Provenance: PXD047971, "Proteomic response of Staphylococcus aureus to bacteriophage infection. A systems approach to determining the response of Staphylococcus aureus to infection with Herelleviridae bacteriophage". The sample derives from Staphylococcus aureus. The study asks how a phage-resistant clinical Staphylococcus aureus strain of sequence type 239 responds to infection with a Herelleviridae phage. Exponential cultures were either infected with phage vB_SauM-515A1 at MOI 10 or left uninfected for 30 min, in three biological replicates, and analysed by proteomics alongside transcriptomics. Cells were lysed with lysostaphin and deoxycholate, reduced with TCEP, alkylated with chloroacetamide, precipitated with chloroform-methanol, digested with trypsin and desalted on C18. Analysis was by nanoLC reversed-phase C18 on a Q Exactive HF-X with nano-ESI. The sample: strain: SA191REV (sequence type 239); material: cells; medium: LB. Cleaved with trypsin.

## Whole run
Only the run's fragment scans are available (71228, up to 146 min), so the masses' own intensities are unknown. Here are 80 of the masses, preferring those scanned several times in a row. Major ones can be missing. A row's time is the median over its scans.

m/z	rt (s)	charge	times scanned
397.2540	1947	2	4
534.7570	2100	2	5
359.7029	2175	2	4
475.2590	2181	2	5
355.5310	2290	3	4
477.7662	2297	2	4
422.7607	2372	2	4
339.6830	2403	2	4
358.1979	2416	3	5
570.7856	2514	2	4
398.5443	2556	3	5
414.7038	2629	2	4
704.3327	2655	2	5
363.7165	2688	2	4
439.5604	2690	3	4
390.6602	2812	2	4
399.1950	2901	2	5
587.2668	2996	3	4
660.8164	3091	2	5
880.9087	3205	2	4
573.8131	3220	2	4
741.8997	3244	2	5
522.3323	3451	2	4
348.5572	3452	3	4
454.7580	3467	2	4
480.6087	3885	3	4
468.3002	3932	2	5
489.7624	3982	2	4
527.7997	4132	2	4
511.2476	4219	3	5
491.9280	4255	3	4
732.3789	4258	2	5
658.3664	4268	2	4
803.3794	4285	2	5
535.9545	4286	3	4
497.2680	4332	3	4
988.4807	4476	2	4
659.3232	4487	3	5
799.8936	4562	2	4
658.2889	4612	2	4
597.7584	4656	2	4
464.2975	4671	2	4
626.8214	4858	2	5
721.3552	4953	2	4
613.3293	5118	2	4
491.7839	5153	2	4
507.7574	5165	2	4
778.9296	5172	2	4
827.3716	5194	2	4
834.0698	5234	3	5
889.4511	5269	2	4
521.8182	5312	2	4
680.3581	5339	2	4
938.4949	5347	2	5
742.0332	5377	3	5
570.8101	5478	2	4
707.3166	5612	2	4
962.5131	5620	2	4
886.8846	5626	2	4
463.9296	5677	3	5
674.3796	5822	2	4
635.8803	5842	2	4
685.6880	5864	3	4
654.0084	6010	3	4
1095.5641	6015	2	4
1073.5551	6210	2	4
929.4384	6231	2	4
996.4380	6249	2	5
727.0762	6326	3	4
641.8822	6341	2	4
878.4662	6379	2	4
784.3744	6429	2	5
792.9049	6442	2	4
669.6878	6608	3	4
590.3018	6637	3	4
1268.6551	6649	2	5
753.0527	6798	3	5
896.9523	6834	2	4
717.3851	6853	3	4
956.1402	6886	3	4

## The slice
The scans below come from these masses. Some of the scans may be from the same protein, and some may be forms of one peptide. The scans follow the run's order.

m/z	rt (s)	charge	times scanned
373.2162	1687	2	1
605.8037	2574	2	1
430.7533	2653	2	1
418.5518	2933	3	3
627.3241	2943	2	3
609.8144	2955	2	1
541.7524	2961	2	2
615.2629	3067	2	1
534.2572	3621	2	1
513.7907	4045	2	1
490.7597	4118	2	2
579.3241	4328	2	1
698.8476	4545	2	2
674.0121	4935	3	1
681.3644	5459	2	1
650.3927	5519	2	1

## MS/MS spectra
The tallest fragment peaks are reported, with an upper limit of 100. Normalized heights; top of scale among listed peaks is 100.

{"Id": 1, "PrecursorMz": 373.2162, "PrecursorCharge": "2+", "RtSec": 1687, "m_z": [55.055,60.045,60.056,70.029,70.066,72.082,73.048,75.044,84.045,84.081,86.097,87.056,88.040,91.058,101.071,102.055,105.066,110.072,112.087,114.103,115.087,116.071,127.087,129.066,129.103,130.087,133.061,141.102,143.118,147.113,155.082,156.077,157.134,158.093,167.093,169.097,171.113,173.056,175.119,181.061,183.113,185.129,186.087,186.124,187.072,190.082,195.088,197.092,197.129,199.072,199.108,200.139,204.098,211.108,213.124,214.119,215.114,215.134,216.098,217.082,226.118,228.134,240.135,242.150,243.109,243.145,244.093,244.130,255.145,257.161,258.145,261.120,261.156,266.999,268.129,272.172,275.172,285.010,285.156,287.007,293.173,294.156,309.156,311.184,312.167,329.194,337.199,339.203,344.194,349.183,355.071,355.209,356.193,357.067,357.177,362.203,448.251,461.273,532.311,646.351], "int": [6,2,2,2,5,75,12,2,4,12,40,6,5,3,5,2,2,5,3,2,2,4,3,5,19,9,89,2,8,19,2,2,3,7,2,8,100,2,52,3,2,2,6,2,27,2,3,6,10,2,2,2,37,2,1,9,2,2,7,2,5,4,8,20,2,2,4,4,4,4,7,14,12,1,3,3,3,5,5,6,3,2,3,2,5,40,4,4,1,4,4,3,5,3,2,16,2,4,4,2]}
Fragment assignments: 60.045: imm(S) | 72.082: imm(V) | 84.045: imm(Q-17) | 84.081: imm(K-17) | 87.056: imm(N) | 101.071: imm(Q) | 129.103: y1-18 | 130.087: y1-17 | 147.113: y1 | 186.124: a2 | 197.092: b2-17 | 214.119: b2 | 257.161: a3 | 258.145: y2-17 | 268.129: b3-17 | 275.172: y2 | 285.156: b3 | 344.194: y3-18 | 362.203: y3 | 461.273: y4 | 532.311: y5 | 646.351: y6
Ranked matches:
  VNAVSQK - 0.90
Protein: Probable quinol oxidase subunit 2 (qoxA, Q99V36)

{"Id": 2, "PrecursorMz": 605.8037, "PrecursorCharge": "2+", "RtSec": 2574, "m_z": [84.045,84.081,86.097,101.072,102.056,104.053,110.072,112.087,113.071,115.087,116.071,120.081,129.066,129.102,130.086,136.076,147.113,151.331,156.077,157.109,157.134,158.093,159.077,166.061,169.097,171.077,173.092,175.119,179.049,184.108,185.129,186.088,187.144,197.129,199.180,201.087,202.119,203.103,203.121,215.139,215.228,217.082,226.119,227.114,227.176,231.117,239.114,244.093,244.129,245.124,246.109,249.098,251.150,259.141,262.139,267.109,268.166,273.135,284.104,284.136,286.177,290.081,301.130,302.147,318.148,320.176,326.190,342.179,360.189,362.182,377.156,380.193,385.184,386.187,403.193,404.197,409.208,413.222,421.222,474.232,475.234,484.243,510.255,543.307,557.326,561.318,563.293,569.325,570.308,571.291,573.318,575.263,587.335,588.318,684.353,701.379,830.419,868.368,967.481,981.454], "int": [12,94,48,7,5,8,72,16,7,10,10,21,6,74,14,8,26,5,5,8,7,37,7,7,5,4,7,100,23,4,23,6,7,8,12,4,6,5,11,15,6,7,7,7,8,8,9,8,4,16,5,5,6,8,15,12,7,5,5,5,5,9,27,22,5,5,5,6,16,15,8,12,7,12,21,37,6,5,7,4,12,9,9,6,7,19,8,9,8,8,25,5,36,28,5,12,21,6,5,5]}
Fragment assignments: 84.045: imm(Q-17) | 84.081: imm(K-17) | 86.097: imm(L/I) | 101.072: imm(Q) | 120.081: imm(F) | 129.102: y1-18 | 130.086: y1-17 | 147.113: y1 | 244.129: y2-18 | 262.139: y2 | 409.208: y3 | 475.234: b8^2 | 510.255: y4 | 868.368: y7 | 981.454: y8
Ranked matches:
  KTLDQDTFDK - 0.90
Protein: Probable quinol oxidase subunit 2 (qoxA, Q99V36)

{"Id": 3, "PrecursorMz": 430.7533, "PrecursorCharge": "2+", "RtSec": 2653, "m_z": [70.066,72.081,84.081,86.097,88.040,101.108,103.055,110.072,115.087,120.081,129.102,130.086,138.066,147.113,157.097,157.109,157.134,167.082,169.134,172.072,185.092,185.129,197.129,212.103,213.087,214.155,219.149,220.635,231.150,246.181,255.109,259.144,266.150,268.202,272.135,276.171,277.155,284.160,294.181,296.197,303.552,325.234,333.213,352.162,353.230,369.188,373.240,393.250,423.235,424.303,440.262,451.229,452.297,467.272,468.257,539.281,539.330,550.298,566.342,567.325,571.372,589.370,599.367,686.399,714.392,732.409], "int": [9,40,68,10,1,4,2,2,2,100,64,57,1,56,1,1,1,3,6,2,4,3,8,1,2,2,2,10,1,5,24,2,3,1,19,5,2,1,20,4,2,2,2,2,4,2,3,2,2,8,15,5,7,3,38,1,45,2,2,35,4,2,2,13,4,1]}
Fragment assignments: 70.066: imm(P) | 72.081: imm(V) | 84.081: imm(K-17) | 88.040: a1 | 101.108: imm(K) | 120.081: imm(F) | 129.102: y1-18 | 130.086: y1-17 | 147.113: y1 | 169.134: internal PV-28 | 197.129: internal PV | 255.109: b2-17 | 272.135: b2 | 276.171: y2-18 | 277.155: y2-17 | 294.181: y2 | 296.197: internal PVV | 352.162: b3-17 | 353.230: internal RPV | 369.188: b3 | 373.240: y6^2 | 393.250: y3 | 440.262: a4 | 451.229: b4-17 | 452.297: internal RPVV | 468.257: b4 | 539.330: a5 | 550.298: b5-17 | 567.325: b5 | 589.370: y5 | 686.399: a6 | 714.392: b6
Ranked matches:
  DRPVVFK - 0.99
Protein: Probable quinol oxidase subunit 2 (qoxA, Q99V36)

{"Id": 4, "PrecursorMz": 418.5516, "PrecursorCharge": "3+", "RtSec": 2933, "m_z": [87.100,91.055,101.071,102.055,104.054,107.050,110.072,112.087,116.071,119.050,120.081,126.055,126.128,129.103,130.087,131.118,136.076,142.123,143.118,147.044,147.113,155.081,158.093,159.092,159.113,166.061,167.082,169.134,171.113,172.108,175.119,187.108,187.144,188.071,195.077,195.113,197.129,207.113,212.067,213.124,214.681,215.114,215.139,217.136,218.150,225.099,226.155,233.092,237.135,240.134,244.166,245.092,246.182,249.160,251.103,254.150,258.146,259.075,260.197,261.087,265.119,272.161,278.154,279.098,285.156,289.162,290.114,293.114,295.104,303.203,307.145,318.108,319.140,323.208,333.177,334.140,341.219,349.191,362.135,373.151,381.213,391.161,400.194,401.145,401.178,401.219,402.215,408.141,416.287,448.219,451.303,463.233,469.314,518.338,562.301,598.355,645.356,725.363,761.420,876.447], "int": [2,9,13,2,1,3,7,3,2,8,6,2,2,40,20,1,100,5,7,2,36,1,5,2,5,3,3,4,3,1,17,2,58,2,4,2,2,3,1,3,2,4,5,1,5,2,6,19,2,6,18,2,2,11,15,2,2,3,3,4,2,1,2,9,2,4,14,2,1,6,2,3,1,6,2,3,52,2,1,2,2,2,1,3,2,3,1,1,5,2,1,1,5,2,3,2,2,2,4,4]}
Fragment assignments: 102.055: imm(E) | 129.103: y1-18 | 130.087: y1-17 | 136.076: imm(Y) | 147.113: y1 | 171.113: y3^2 | 187.144: a2 | 195.113: internal PP | 197.129: b2-18 | 215.139: b2 | 226.155: y2-18 | 240.134: internal EK-18 | 244.166: y2 | 251.103: internal YD-28 | 258.146: internal EK | 265.119: internal YE-28 | 279.098: internal YD | 293.114: internal YE | 323.208: y3-18 | 341.219: y3 | 381.213: y6^2 | 408.141: internal DYE | 451.303: y4-18 | 469.314: y4 | 598.355: y5 | 761.420: y6 | 876.447: y7
Ranked matches:
  TLYDYEKPPK - 0.99
Protein: Probable quinol oxidase subunit 2 (qoxA, Q99V36)

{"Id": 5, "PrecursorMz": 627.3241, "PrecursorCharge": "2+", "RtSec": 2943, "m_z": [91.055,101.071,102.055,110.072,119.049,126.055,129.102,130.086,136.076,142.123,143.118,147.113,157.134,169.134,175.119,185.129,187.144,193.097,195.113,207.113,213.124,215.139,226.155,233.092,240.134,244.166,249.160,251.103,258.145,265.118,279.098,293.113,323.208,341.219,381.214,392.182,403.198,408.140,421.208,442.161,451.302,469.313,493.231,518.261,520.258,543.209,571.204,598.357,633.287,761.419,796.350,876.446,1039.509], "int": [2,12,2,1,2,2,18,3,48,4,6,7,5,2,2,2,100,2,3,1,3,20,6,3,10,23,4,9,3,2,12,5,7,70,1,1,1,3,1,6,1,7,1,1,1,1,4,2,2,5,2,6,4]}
Same neutral mass as scan 4, in a different charge state and at about the same time. Shared peaks include that scan's y1, y2, y3, y4, y5, y6, y6^2 and y7.
Fragment assignments: 102.055: imm(E) | 129.102: y1-18 | 130.086: y1-17 | 136.076: imm(Y) | 147.113: y1 | 187.144: a2 | 195.113: internal PP | 215.139: b2 | 226.155: y2-18 | 240.134: internal EK-18 | 244.166: y2 | 251.103: internal YD-28 | 258.145: internal EK | 265.118: internal YE-28 | 279.098: internal YD | 293.113: internal YE | 323.208: y3-18 | 341.219: y3 | 381.214: y6^2 | 392.182: internal LYD | 403.198: internal YEK-18 | 408.140: internal DYE | 421.208: internal YEK | 442.161: internal YDY | 451.302: y4-18 | 469.313: y4 | 493.231: b4 | 518.261: internal YEKP | 520.258: y8^2 | 571.204: internal YDYE | 598.357: y5 | 761.419: y6 | 876.446: y7 | 1039.509: y8
Ranked matches:
  TLYDYEKPPK - 0.99
Protein: Probable quinol oxidase subunit 2 (qoxA, Q99V36)

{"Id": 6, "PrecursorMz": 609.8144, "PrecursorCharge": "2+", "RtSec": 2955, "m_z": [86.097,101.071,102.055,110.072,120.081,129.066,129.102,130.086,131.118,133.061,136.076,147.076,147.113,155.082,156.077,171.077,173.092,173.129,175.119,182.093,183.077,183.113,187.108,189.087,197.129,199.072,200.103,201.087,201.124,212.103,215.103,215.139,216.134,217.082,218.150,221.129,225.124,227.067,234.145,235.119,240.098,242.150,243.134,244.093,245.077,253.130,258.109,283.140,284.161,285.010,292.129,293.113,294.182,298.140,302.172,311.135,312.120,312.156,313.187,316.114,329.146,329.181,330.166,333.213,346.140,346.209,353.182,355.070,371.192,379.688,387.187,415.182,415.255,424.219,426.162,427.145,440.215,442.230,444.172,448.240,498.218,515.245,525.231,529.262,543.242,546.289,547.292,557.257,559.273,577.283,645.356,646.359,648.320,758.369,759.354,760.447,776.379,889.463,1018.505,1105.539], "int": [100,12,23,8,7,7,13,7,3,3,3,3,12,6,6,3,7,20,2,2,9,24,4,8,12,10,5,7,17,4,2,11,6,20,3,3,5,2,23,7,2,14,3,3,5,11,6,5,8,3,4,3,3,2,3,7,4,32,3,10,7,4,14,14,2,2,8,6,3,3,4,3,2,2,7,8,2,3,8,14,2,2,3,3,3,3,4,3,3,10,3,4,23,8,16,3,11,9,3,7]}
Fragment assignments: no ion series assigned
Ranked matches: unidentified
A peptide near this m/z would explain some peaks: EAGAEIVAEQAK (2+, m/z 608.31): 147.113: y1 | 201.087: b2 | 218.150: y2 | 258.109: b3 | 329.146: b4 | 346.209: y3 | 546.289: y5 | 645.356: y6

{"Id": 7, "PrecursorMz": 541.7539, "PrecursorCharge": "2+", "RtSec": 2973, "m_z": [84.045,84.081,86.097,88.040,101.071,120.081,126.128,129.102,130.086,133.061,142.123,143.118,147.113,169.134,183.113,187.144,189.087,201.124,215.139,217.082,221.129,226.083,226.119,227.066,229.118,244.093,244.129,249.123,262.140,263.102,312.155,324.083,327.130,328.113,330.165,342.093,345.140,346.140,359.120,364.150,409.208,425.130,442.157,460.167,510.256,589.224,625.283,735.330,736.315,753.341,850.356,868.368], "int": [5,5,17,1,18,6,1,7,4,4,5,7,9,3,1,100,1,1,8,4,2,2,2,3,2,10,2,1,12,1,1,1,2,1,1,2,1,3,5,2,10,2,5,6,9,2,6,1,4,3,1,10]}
Relative to scan 2, the neutral mass is about 128.10 Da lighter. The peaks in common include that scan's y1, y2, y3, y4 and y7.
Fragment assignments: 84.045: imm(Q-17) | 84.081: imm(K-17) | 86.097: imm(L/I) | 88.040: imm(D) | 101.071: imm(Q) | 120.081: imm(F) | 129.102: y1-18 | 130.086: y1-17 | 147.113: y1 | 187.144: a2 | 189.087: internal DT-28 | 201.124: internal LD-28 | 215.139: b2 | 217.082: internal DT | 221.129: internal TF-28 | 229.118: internal LD | 244.093: internal DQ | 244.129: y2-18 | 249.123: internal TF | 262.140: y2 | 263.102: internal FD | 312.155: b3-18 | 327.130: internal QDT-18 | 330.165: b3 | 345.140: internal QDT | 346.140: internal DTF-18 | 359.120: internal DQD | 364.150: internal DTF | 409.208: y3 | 460.167: internal DQDT | 510.256: y4 | 625.283: y5 | 735.330: y6-18 | 736.315: y6-17 | 753.341: y6 | 850.356: y7-18 | 868.368: y7
Ranked matches:
  TLDQDTFDK - 0.99
Protein: Probable quinol oxidase subunit 2 (qoxA, Q99V36)

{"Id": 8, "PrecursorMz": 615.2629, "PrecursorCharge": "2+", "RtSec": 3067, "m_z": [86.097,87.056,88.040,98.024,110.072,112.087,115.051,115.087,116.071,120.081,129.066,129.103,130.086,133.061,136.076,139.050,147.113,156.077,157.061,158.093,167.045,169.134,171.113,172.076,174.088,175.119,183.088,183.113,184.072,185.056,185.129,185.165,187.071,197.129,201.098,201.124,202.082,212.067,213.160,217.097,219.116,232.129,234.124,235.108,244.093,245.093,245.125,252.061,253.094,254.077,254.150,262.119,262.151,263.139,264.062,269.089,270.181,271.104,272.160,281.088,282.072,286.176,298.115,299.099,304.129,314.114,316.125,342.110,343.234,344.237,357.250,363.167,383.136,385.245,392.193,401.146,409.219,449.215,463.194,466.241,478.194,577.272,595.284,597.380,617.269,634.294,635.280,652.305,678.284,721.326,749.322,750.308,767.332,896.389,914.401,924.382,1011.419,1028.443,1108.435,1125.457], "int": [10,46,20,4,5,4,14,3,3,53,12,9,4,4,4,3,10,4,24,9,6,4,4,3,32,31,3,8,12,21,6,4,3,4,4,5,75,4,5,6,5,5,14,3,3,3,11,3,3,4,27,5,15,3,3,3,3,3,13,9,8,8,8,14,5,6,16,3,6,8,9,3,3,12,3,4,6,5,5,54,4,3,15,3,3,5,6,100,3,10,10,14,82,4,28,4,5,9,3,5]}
Fragment assignments: 87.056: a1 | 112.087: imm(R-17) | 120.081: imm(F) | 158.093: y1-17 | 174.088: a2 | 175.119: y1 | 184.072: b2-18 | 185.056: b2-17 | 187.071: internal GE | 202.082: b2 | 217.097: internal FS-18 | 234.124: internal NF-28 | 235.108: internal FS | 244.093: internal GEG | 245.125: y2-17 | 262.119: internal NF | 262.151: y2 | 298.115: b3-18 | 299.099: b3-17 | 316.125: b3 | 392.193: y3-17 | 409.219: y3 | 449.215: y4-17 | 463.194: b4 | 466.241: y4 | 577.272: y5-18 | 595.284: y5 | 634.294: y6-18 | 635.280: y6-17 | 652.305: y6 | 749.322: y7-18 | 750.308: y7-17 | 767.332: y7 | 896.389: y8-18 | 914.401: y8 | 1011.419: y9-17 | 1028.443: y9
Ranked matches:
  NSNFN(+0.98)GEGFSR - 0.99
Protein: Probable quinol oxidase subunit 2 (qoxA, Q99V36)

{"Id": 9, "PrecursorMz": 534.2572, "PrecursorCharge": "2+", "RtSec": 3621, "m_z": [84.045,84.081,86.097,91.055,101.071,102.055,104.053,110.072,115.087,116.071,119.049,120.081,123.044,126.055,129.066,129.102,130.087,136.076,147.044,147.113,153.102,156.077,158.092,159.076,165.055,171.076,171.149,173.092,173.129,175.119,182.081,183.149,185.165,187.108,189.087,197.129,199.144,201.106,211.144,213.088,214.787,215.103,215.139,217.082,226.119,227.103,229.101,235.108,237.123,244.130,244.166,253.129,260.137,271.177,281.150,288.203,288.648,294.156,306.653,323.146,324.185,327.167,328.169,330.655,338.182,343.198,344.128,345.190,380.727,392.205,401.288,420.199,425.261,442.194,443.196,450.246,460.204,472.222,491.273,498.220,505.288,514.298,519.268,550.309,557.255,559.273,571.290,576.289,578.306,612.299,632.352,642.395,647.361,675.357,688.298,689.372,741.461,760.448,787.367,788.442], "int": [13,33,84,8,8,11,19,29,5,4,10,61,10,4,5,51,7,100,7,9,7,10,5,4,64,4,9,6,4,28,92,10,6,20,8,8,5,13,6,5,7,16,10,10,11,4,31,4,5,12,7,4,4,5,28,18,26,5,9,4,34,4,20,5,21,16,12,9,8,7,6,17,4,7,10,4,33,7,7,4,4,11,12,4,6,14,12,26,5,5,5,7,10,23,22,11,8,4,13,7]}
Fragment assignments: 84.045: imm(E-18) | 84.081: imm(K-17) | 102.055: imm(E) | 104.053: imm(M) | 136.076: imm(Y) | 182.081: y1 | 189.087: a2 | 217.082: b2 | 281.150: y2 | 327.167: b3-18 | 328.169: internal PMV | 344.128: internal DPM | 442.194: b4-18 | 443.196: internal DPMV | 460.204: b4 | 472.222: internal KDPM | 557.255: b5 | 688.298: b6 | 787.367: b7
Ranked matches:
  SEKDPMVVY - 0.99
Protein: Probable quinol oxidase subunit 2 (qoxA, Q99V36)

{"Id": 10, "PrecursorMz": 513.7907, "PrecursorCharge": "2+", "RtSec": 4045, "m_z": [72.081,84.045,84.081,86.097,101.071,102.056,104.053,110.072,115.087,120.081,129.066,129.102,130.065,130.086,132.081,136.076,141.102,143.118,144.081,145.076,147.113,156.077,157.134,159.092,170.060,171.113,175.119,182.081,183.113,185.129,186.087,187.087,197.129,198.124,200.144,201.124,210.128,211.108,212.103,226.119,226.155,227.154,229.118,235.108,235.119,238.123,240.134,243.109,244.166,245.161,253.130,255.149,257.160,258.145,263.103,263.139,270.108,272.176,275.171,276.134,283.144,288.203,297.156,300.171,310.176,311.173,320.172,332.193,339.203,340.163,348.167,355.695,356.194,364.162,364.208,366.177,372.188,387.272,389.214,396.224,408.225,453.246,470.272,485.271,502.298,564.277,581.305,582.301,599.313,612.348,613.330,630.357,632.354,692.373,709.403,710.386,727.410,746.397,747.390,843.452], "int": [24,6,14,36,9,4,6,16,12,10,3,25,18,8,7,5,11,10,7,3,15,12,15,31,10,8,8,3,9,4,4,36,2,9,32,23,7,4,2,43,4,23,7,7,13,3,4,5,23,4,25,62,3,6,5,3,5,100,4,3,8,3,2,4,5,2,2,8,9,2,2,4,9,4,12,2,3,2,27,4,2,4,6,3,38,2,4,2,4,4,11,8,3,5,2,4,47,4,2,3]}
Fragment assignments: 84.045: imm(Q-17) | 84.081: imm(K-17) | 86.097: imm(L/I) | 101.071: imm(Q) | 129.102: y1-18 | 130.086: y1-17 | 147.113: y1 | 159.092: imm(W) | 243.109: internal GGQ | 257.160: y2-18 | 258.145: y2-17 | 272.176: a2 | 275.171: y2 | 300.171: b2 | 332.193: y3 | 339.203: internal IPQ | 355.695: y7-17^2 | 356.194: internal QLGG | 364.208: y7^2 | 372.188: y4-17 | 389.214: y4 | 396.224: internal PQLG | 453.246: internal PQLGG | 485.271: y5-17 | 502.298: y5 | 581.305: internal PQLGGQ | 613.330: y6-17 | 630.357: y6 | 710.386: y7-17 | 727.410: y7
Ranked matches:
  WIPQLGGQK - 0.99
Protein: Probable quinol oxidase subunit 2 (qoxA, Q99V36)

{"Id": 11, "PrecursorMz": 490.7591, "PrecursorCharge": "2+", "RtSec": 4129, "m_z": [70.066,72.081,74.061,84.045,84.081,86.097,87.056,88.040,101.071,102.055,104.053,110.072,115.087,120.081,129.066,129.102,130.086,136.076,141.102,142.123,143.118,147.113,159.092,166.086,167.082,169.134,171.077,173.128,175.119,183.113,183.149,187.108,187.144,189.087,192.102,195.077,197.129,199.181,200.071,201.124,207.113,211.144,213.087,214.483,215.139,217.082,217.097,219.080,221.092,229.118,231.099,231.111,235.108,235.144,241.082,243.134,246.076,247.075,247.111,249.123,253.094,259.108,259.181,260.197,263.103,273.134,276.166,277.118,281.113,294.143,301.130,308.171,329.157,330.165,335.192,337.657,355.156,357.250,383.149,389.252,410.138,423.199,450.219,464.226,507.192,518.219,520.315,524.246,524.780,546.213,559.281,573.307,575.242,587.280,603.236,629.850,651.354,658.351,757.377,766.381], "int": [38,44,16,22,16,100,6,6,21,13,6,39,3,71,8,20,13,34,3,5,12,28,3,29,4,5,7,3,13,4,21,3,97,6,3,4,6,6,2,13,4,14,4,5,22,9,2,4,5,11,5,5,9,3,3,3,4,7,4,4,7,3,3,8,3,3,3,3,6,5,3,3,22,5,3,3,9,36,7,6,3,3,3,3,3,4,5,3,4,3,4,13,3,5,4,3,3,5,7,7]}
Fragment assignments: 70.066: imm(P) | 74.061: a1 | 84.081: imm(K-17) | 86.097: imm(L/I) | 88.040: imm(D) | 104.053: imm(M) | 129.102: y1-18 | 130.086: y1-17 | 136.076: imm(Y) | 147.113: y1 | 187.144: a2 | 197.129: b2-18 | 215.139: b2 | 260.197: y2 | 330.165: b3 | 357.250: y3 | 410.138: internal DMY | 507.192: internal DMYP | 520.315: y4 | 651.354: y5 | 766.381: y6
Ranked matches:
  TLDMYPIK - 0.99
Protein: Lipoprotein (lpl2_3, A0A380EDR7) (or a close relative)

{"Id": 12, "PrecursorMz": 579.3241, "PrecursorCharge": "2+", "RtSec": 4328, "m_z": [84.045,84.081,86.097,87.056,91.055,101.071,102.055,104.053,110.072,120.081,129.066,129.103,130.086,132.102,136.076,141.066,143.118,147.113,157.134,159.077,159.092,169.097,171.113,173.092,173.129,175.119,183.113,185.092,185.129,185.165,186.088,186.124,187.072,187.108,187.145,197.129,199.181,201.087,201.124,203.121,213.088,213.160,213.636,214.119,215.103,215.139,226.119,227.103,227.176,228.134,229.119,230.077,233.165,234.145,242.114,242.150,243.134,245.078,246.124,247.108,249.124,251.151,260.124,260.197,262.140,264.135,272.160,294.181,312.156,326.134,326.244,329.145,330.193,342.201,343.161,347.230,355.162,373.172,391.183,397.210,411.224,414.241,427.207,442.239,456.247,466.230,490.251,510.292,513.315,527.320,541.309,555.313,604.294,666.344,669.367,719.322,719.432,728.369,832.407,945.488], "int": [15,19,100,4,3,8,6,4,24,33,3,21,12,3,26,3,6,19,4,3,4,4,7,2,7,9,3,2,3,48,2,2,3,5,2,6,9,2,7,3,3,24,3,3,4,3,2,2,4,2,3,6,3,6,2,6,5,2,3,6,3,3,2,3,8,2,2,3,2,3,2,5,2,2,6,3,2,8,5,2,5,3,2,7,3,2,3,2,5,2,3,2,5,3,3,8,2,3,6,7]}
Fragment assignments: 84.045: imm(E-18) | 84.081: imm(K-17) | 86.097: imm(L/I) | 87.056: imm(N) | 102.055: imm(E) | 129.103: y1-18 | 130.086: y1-17 | 147.113: y1 | 185.165: a2 | 213.160: b2 | 262.140: y2 | 326.244: b3 | 329.145: internal DNV | 342.201: internal LLD | 343.161: internal LDN | 373.172: y3-18 | 391.183: y3 | 456.247: internal LLDN | 490.251: y4 | 604.294: y5 | 719.322: y6 | 832.407: y7 | 945.488: y8
Ranked matches:
  IVLLDNVEDK - 0.99
Protein: Lipoprotein (lpl2_3, A0A380EDR7)

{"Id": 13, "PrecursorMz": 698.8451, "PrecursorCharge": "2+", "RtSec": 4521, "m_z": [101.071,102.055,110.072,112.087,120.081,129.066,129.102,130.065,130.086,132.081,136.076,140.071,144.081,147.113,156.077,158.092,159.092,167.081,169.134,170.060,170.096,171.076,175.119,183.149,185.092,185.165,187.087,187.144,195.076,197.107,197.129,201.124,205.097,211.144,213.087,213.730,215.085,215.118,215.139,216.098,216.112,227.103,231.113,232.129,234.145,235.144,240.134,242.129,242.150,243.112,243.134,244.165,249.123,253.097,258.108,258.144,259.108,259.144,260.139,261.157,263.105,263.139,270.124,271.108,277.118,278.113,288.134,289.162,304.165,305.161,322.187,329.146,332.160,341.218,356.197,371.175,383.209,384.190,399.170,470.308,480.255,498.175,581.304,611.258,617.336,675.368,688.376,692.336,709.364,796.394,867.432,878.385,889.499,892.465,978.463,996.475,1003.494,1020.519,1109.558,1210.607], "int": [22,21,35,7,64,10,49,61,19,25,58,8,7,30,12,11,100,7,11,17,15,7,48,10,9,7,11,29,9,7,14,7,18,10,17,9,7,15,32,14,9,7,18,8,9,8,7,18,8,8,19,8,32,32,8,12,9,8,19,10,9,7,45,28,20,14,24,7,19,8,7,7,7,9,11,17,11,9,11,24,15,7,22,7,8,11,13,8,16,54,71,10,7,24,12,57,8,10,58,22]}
Fragment assignments: 101.071: imm(Q) | 102.055: imm(E) | 112.087: imm(R-17) | 120.081: imm(F) | 158.092: y1-17 | 159.092: imm(W) | 175.119: y1 | 260.139: a2 | 270.124: b2-18 | 288.134: b2 | 305.161: y2-17 | 322.187: y2 | 383.209: b3-18 | 480.255: y4 | 581.304: y5 | 692.336: y6-17 | 709.364: y6 | 796.394: y7 | 867.432: y8 | 978.463: y9-18 | 996.475: y9 | 1109.558: y10 | 1210.607: y11
Ranked matches:
  WTLEASQTGTFR - 0.99
Protein: Probable quinol oxidase subunit 2 (qoxA, Q99V36)

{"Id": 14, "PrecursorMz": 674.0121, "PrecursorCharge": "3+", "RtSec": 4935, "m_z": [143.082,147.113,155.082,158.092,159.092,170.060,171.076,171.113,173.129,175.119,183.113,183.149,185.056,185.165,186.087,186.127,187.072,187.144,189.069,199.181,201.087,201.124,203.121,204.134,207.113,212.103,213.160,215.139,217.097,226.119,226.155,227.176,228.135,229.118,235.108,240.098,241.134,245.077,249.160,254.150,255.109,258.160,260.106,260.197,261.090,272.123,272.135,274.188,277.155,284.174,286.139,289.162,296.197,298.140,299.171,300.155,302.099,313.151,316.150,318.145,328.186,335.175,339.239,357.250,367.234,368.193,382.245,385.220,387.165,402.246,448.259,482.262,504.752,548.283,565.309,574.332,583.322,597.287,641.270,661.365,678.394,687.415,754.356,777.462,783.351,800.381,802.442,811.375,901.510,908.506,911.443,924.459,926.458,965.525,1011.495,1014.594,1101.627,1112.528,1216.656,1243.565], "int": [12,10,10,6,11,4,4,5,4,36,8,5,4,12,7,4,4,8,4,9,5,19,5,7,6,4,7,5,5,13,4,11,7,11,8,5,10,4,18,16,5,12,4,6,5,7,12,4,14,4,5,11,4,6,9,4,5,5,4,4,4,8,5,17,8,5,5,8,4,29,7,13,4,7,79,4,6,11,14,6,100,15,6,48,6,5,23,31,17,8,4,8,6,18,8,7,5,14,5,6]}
Fragment assignments: 158.092: y1-17 | 175.119: y1 | 185.056: b2-17 | 254.150: internal PGV | 272.135: y2-17 | 289.162: y2 | 302.099: internal DEG | 313.151: b3-17 | 328.186: internal VLD | 367.234: internal PGVL | 382.245: internal KPGV | 385.220: y3-17 | 402.246: y3 | 482.262: internal PGVLD | 548.283: y4-17 | 565.309: y4 | 583.322: b6 | 597.287: internal PGVLDD | 661.365: y5-17 | 678.394: y5 | 777.462: y6 | 908.506: y7 | 926.458: b9 | 965.525: y8 | 1112.528: b11 | 1243.565: b12
Ranked matches:
  SNKPGVLDDEGMVLYLNR - 0.70
  SNKPGVIDDEGMVLYLNR - 0.30
I/L variants: identical fragment masses.
Protein: Lipoprotein (lpl2_3, A0A380EDR7)
Further peaks fit a co-eluting peptide: FSTSIGLGMYDR (2+, m/z 673.82): 235.108: b2 | 641.270: y5 | 754.356: y6 | 811.375: y7 | 924.459: y8 | 1011.495: y9

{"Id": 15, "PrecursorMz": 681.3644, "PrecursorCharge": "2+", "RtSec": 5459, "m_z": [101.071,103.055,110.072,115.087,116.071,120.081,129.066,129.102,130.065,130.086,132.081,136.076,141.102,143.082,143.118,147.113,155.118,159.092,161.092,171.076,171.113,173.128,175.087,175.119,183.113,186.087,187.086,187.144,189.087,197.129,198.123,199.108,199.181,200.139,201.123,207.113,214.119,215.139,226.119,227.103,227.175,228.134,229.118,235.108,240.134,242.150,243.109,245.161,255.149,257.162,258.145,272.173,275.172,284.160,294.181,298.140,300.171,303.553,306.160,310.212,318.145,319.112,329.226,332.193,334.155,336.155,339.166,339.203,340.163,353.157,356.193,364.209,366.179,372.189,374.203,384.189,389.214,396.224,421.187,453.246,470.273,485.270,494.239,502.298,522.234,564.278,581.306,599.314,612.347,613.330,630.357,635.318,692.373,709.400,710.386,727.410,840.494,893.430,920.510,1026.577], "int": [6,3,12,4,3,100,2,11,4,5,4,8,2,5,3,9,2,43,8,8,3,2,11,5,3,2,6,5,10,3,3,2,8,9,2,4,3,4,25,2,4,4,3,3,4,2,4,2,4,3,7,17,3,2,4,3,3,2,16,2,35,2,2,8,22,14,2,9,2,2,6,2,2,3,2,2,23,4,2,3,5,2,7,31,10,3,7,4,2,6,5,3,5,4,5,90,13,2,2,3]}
Compared with scan 10, the neutral mass is about 335.15 Da heavier. The peaks in common include that scan's y1, y2, y3, y4, y5, y6, y7 and y7^2. Moved by the same mass: that scan's b2 to 635.318 (b5 here).
Fragment assignments: 101.071: imm(Q) | 120.081: imm(F) | 129.102: y1-18 | 130.086: y1-17 | 143.118: internal LG-28 | 147.113: y1 | 159.092: imm(W) | 161.092: a2 | 171.076: b2-18 | 171.113: internal LG | 186.087: internal GQ | 189.087: b2 | 198.123: internal PQ-28 | 207.113: internal SF-28 | 226.119: internal PQ | 228.134: internal LGG | 235.108: internal SF | 242.150: internal QL | 243.109: internal GGQ | 257.162: y2-18 | 258.145: y2-17 | 275.172: y2 | 300.171: internal WI | 306.160: internal FW-28 | 318.145: b3-18 | 332.193: y3 | 334.155: internal FW | 336.155: b3 | 339.203: internal IPQ | 356.193: internal QLGG | 364.209: y7^2 | 372.189: y4-17 | 389.214: y4 | 396.224: internal PQLG | 421.187: internal SFW | 453.246: internal PQLGG | 485.270: y5-17 | 494.239: a4 | 502.298: y5 | 522.234: b4 | 581.306: internal PQLGGQ | 613.330: y6-17 | 630.357: y6 | 635.318: b5 | 710.386: y7-17 | 727.410: y7 | 840.494: y8 | 1026.577: y9
Ranked matches:
  TSFWIPQLGGQK - 0.99
Protein: Probable quinol oxidase subunit 2 (qoxA, Q99V36)

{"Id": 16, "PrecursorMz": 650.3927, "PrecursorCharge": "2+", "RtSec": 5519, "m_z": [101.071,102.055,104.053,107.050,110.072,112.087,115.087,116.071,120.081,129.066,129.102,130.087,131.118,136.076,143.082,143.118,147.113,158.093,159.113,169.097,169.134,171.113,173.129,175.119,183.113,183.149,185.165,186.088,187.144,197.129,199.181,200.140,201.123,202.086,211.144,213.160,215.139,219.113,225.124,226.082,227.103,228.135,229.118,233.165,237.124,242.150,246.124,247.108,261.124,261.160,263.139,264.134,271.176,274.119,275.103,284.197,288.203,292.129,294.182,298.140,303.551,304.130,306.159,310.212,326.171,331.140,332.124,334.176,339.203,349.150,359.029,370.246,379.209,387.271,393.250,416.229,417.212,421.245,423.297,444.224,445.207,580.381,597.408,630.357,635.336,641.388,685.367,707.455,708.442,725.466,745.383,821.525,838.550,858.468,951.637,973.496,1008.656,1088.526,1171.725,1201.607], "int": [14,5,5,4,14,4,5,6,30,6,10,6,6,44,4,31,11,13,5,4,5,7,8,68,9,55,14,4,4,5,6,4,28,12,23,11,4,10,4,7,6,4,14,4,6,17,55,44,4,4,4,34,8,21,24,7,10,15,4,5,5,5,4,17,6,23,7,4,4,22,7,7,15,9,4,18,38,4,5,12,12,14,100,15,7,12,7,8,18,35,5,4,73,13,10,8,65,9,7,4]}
Fragment assignments: 101.071: a1 | 112.087: imm(R-17) | 136.076: imm(Y) | 143.118: internal GI-28 | 158.093: y1-17 | 171.113: internal GI | 175.119: y1 | 183.149: internal PI-28 | 185.165: internal IV-28 | 211.144: internal PI | 213.160: internal IV | 242.150: internal LQ | 264.134: a2 | 271.176: y2-17 | 274.119: b2-18 | 275.103: b2-17 | 284.197: internal GIL | 288.203: y2 | 292.129: b2 | 310.212: internal PIV | 331.140: b3-18 | 332.124: b3-17 | 334.176: internal YGI | 339.203: internal LQP | 349.150: b3 | 370.246: y3-17 | 387.271: y3 | 423.297: internal PIVL | 444.224: b4-18 | 445.207: b4-17 | 580.381: y5-17 | 597.408: y5 | 641.388: p-18^2 | 685.367: b6-18 | 708.442: y6-17 | 725.466: y6 | 821.525: y7-17 | 838.550: y7 | 951.637: y8 | 1008.656: y9 | 1171.725: y10
Ranked matches:
  QYGILQPIVLR - 0.99
Protein: ParB family partitioning protein (parB_1, A0AAJ4YXR0)

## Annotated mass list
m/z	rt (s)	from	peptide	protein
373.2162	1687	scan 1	VNAVSQK	qoxA
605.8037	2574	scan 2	KTLDQDTFDK	qoxA
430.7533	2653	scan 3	DRPVVFK	qoxA
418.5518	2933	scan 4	TLYDYEKPPK	qoxA
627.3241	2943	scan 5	TLYDYEKPPK	qoxA
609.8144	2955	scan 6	unknown	-
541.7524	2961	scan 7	TLDQDTFDK	qoxA
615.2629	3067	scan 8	NSNFN(+0.98)GEGFSR	qoxA
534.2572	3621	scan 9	SEKDPMVVY	qoxA
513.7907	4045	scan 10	WIPQLGGQK	qoxA
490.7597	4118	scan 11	TLDMYPIK	Lipoprotein (A0A380EDR7) (or a close relative)
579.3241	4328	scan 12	IVLLDNVEDK	Lipoprotein (A0A380EDR7)
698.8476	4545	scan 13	WTLEASQTGTFR	qoxA
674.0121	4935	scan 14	SNKPGVLDDEGMVLYLNR (I or L uncertain)	Lipoprotein (A0A380EDR7)
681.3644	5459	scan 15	TSFWIPQLGGQK	qoxA
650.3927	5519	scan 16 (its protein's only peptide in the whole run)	QYGILQPIVLR	ParB family partitioning protein (A0AAJ4YXR0) (rests on one peptide)

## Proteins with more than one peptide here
- Scans 1, 2, 3, 4, 5, 7, 8, 9, 10, 13 and 15: 10 peptides of Probable quinol oxidase subunit 2 (qoxA, Q99V36). These scans cover residues 104-122, 150-156, 164-175, 185-196, 199-209, 214-220 and 233-242 of its 366 residues.
- Scans 11, 12 and 14: 3 peptides of Lipoprotein (lpl2_3, A0A380EDR7). These scans cover residues 69-76, 109-126 and 162-171 of its 286 residues. 1 of the peptides could also come from a close relative.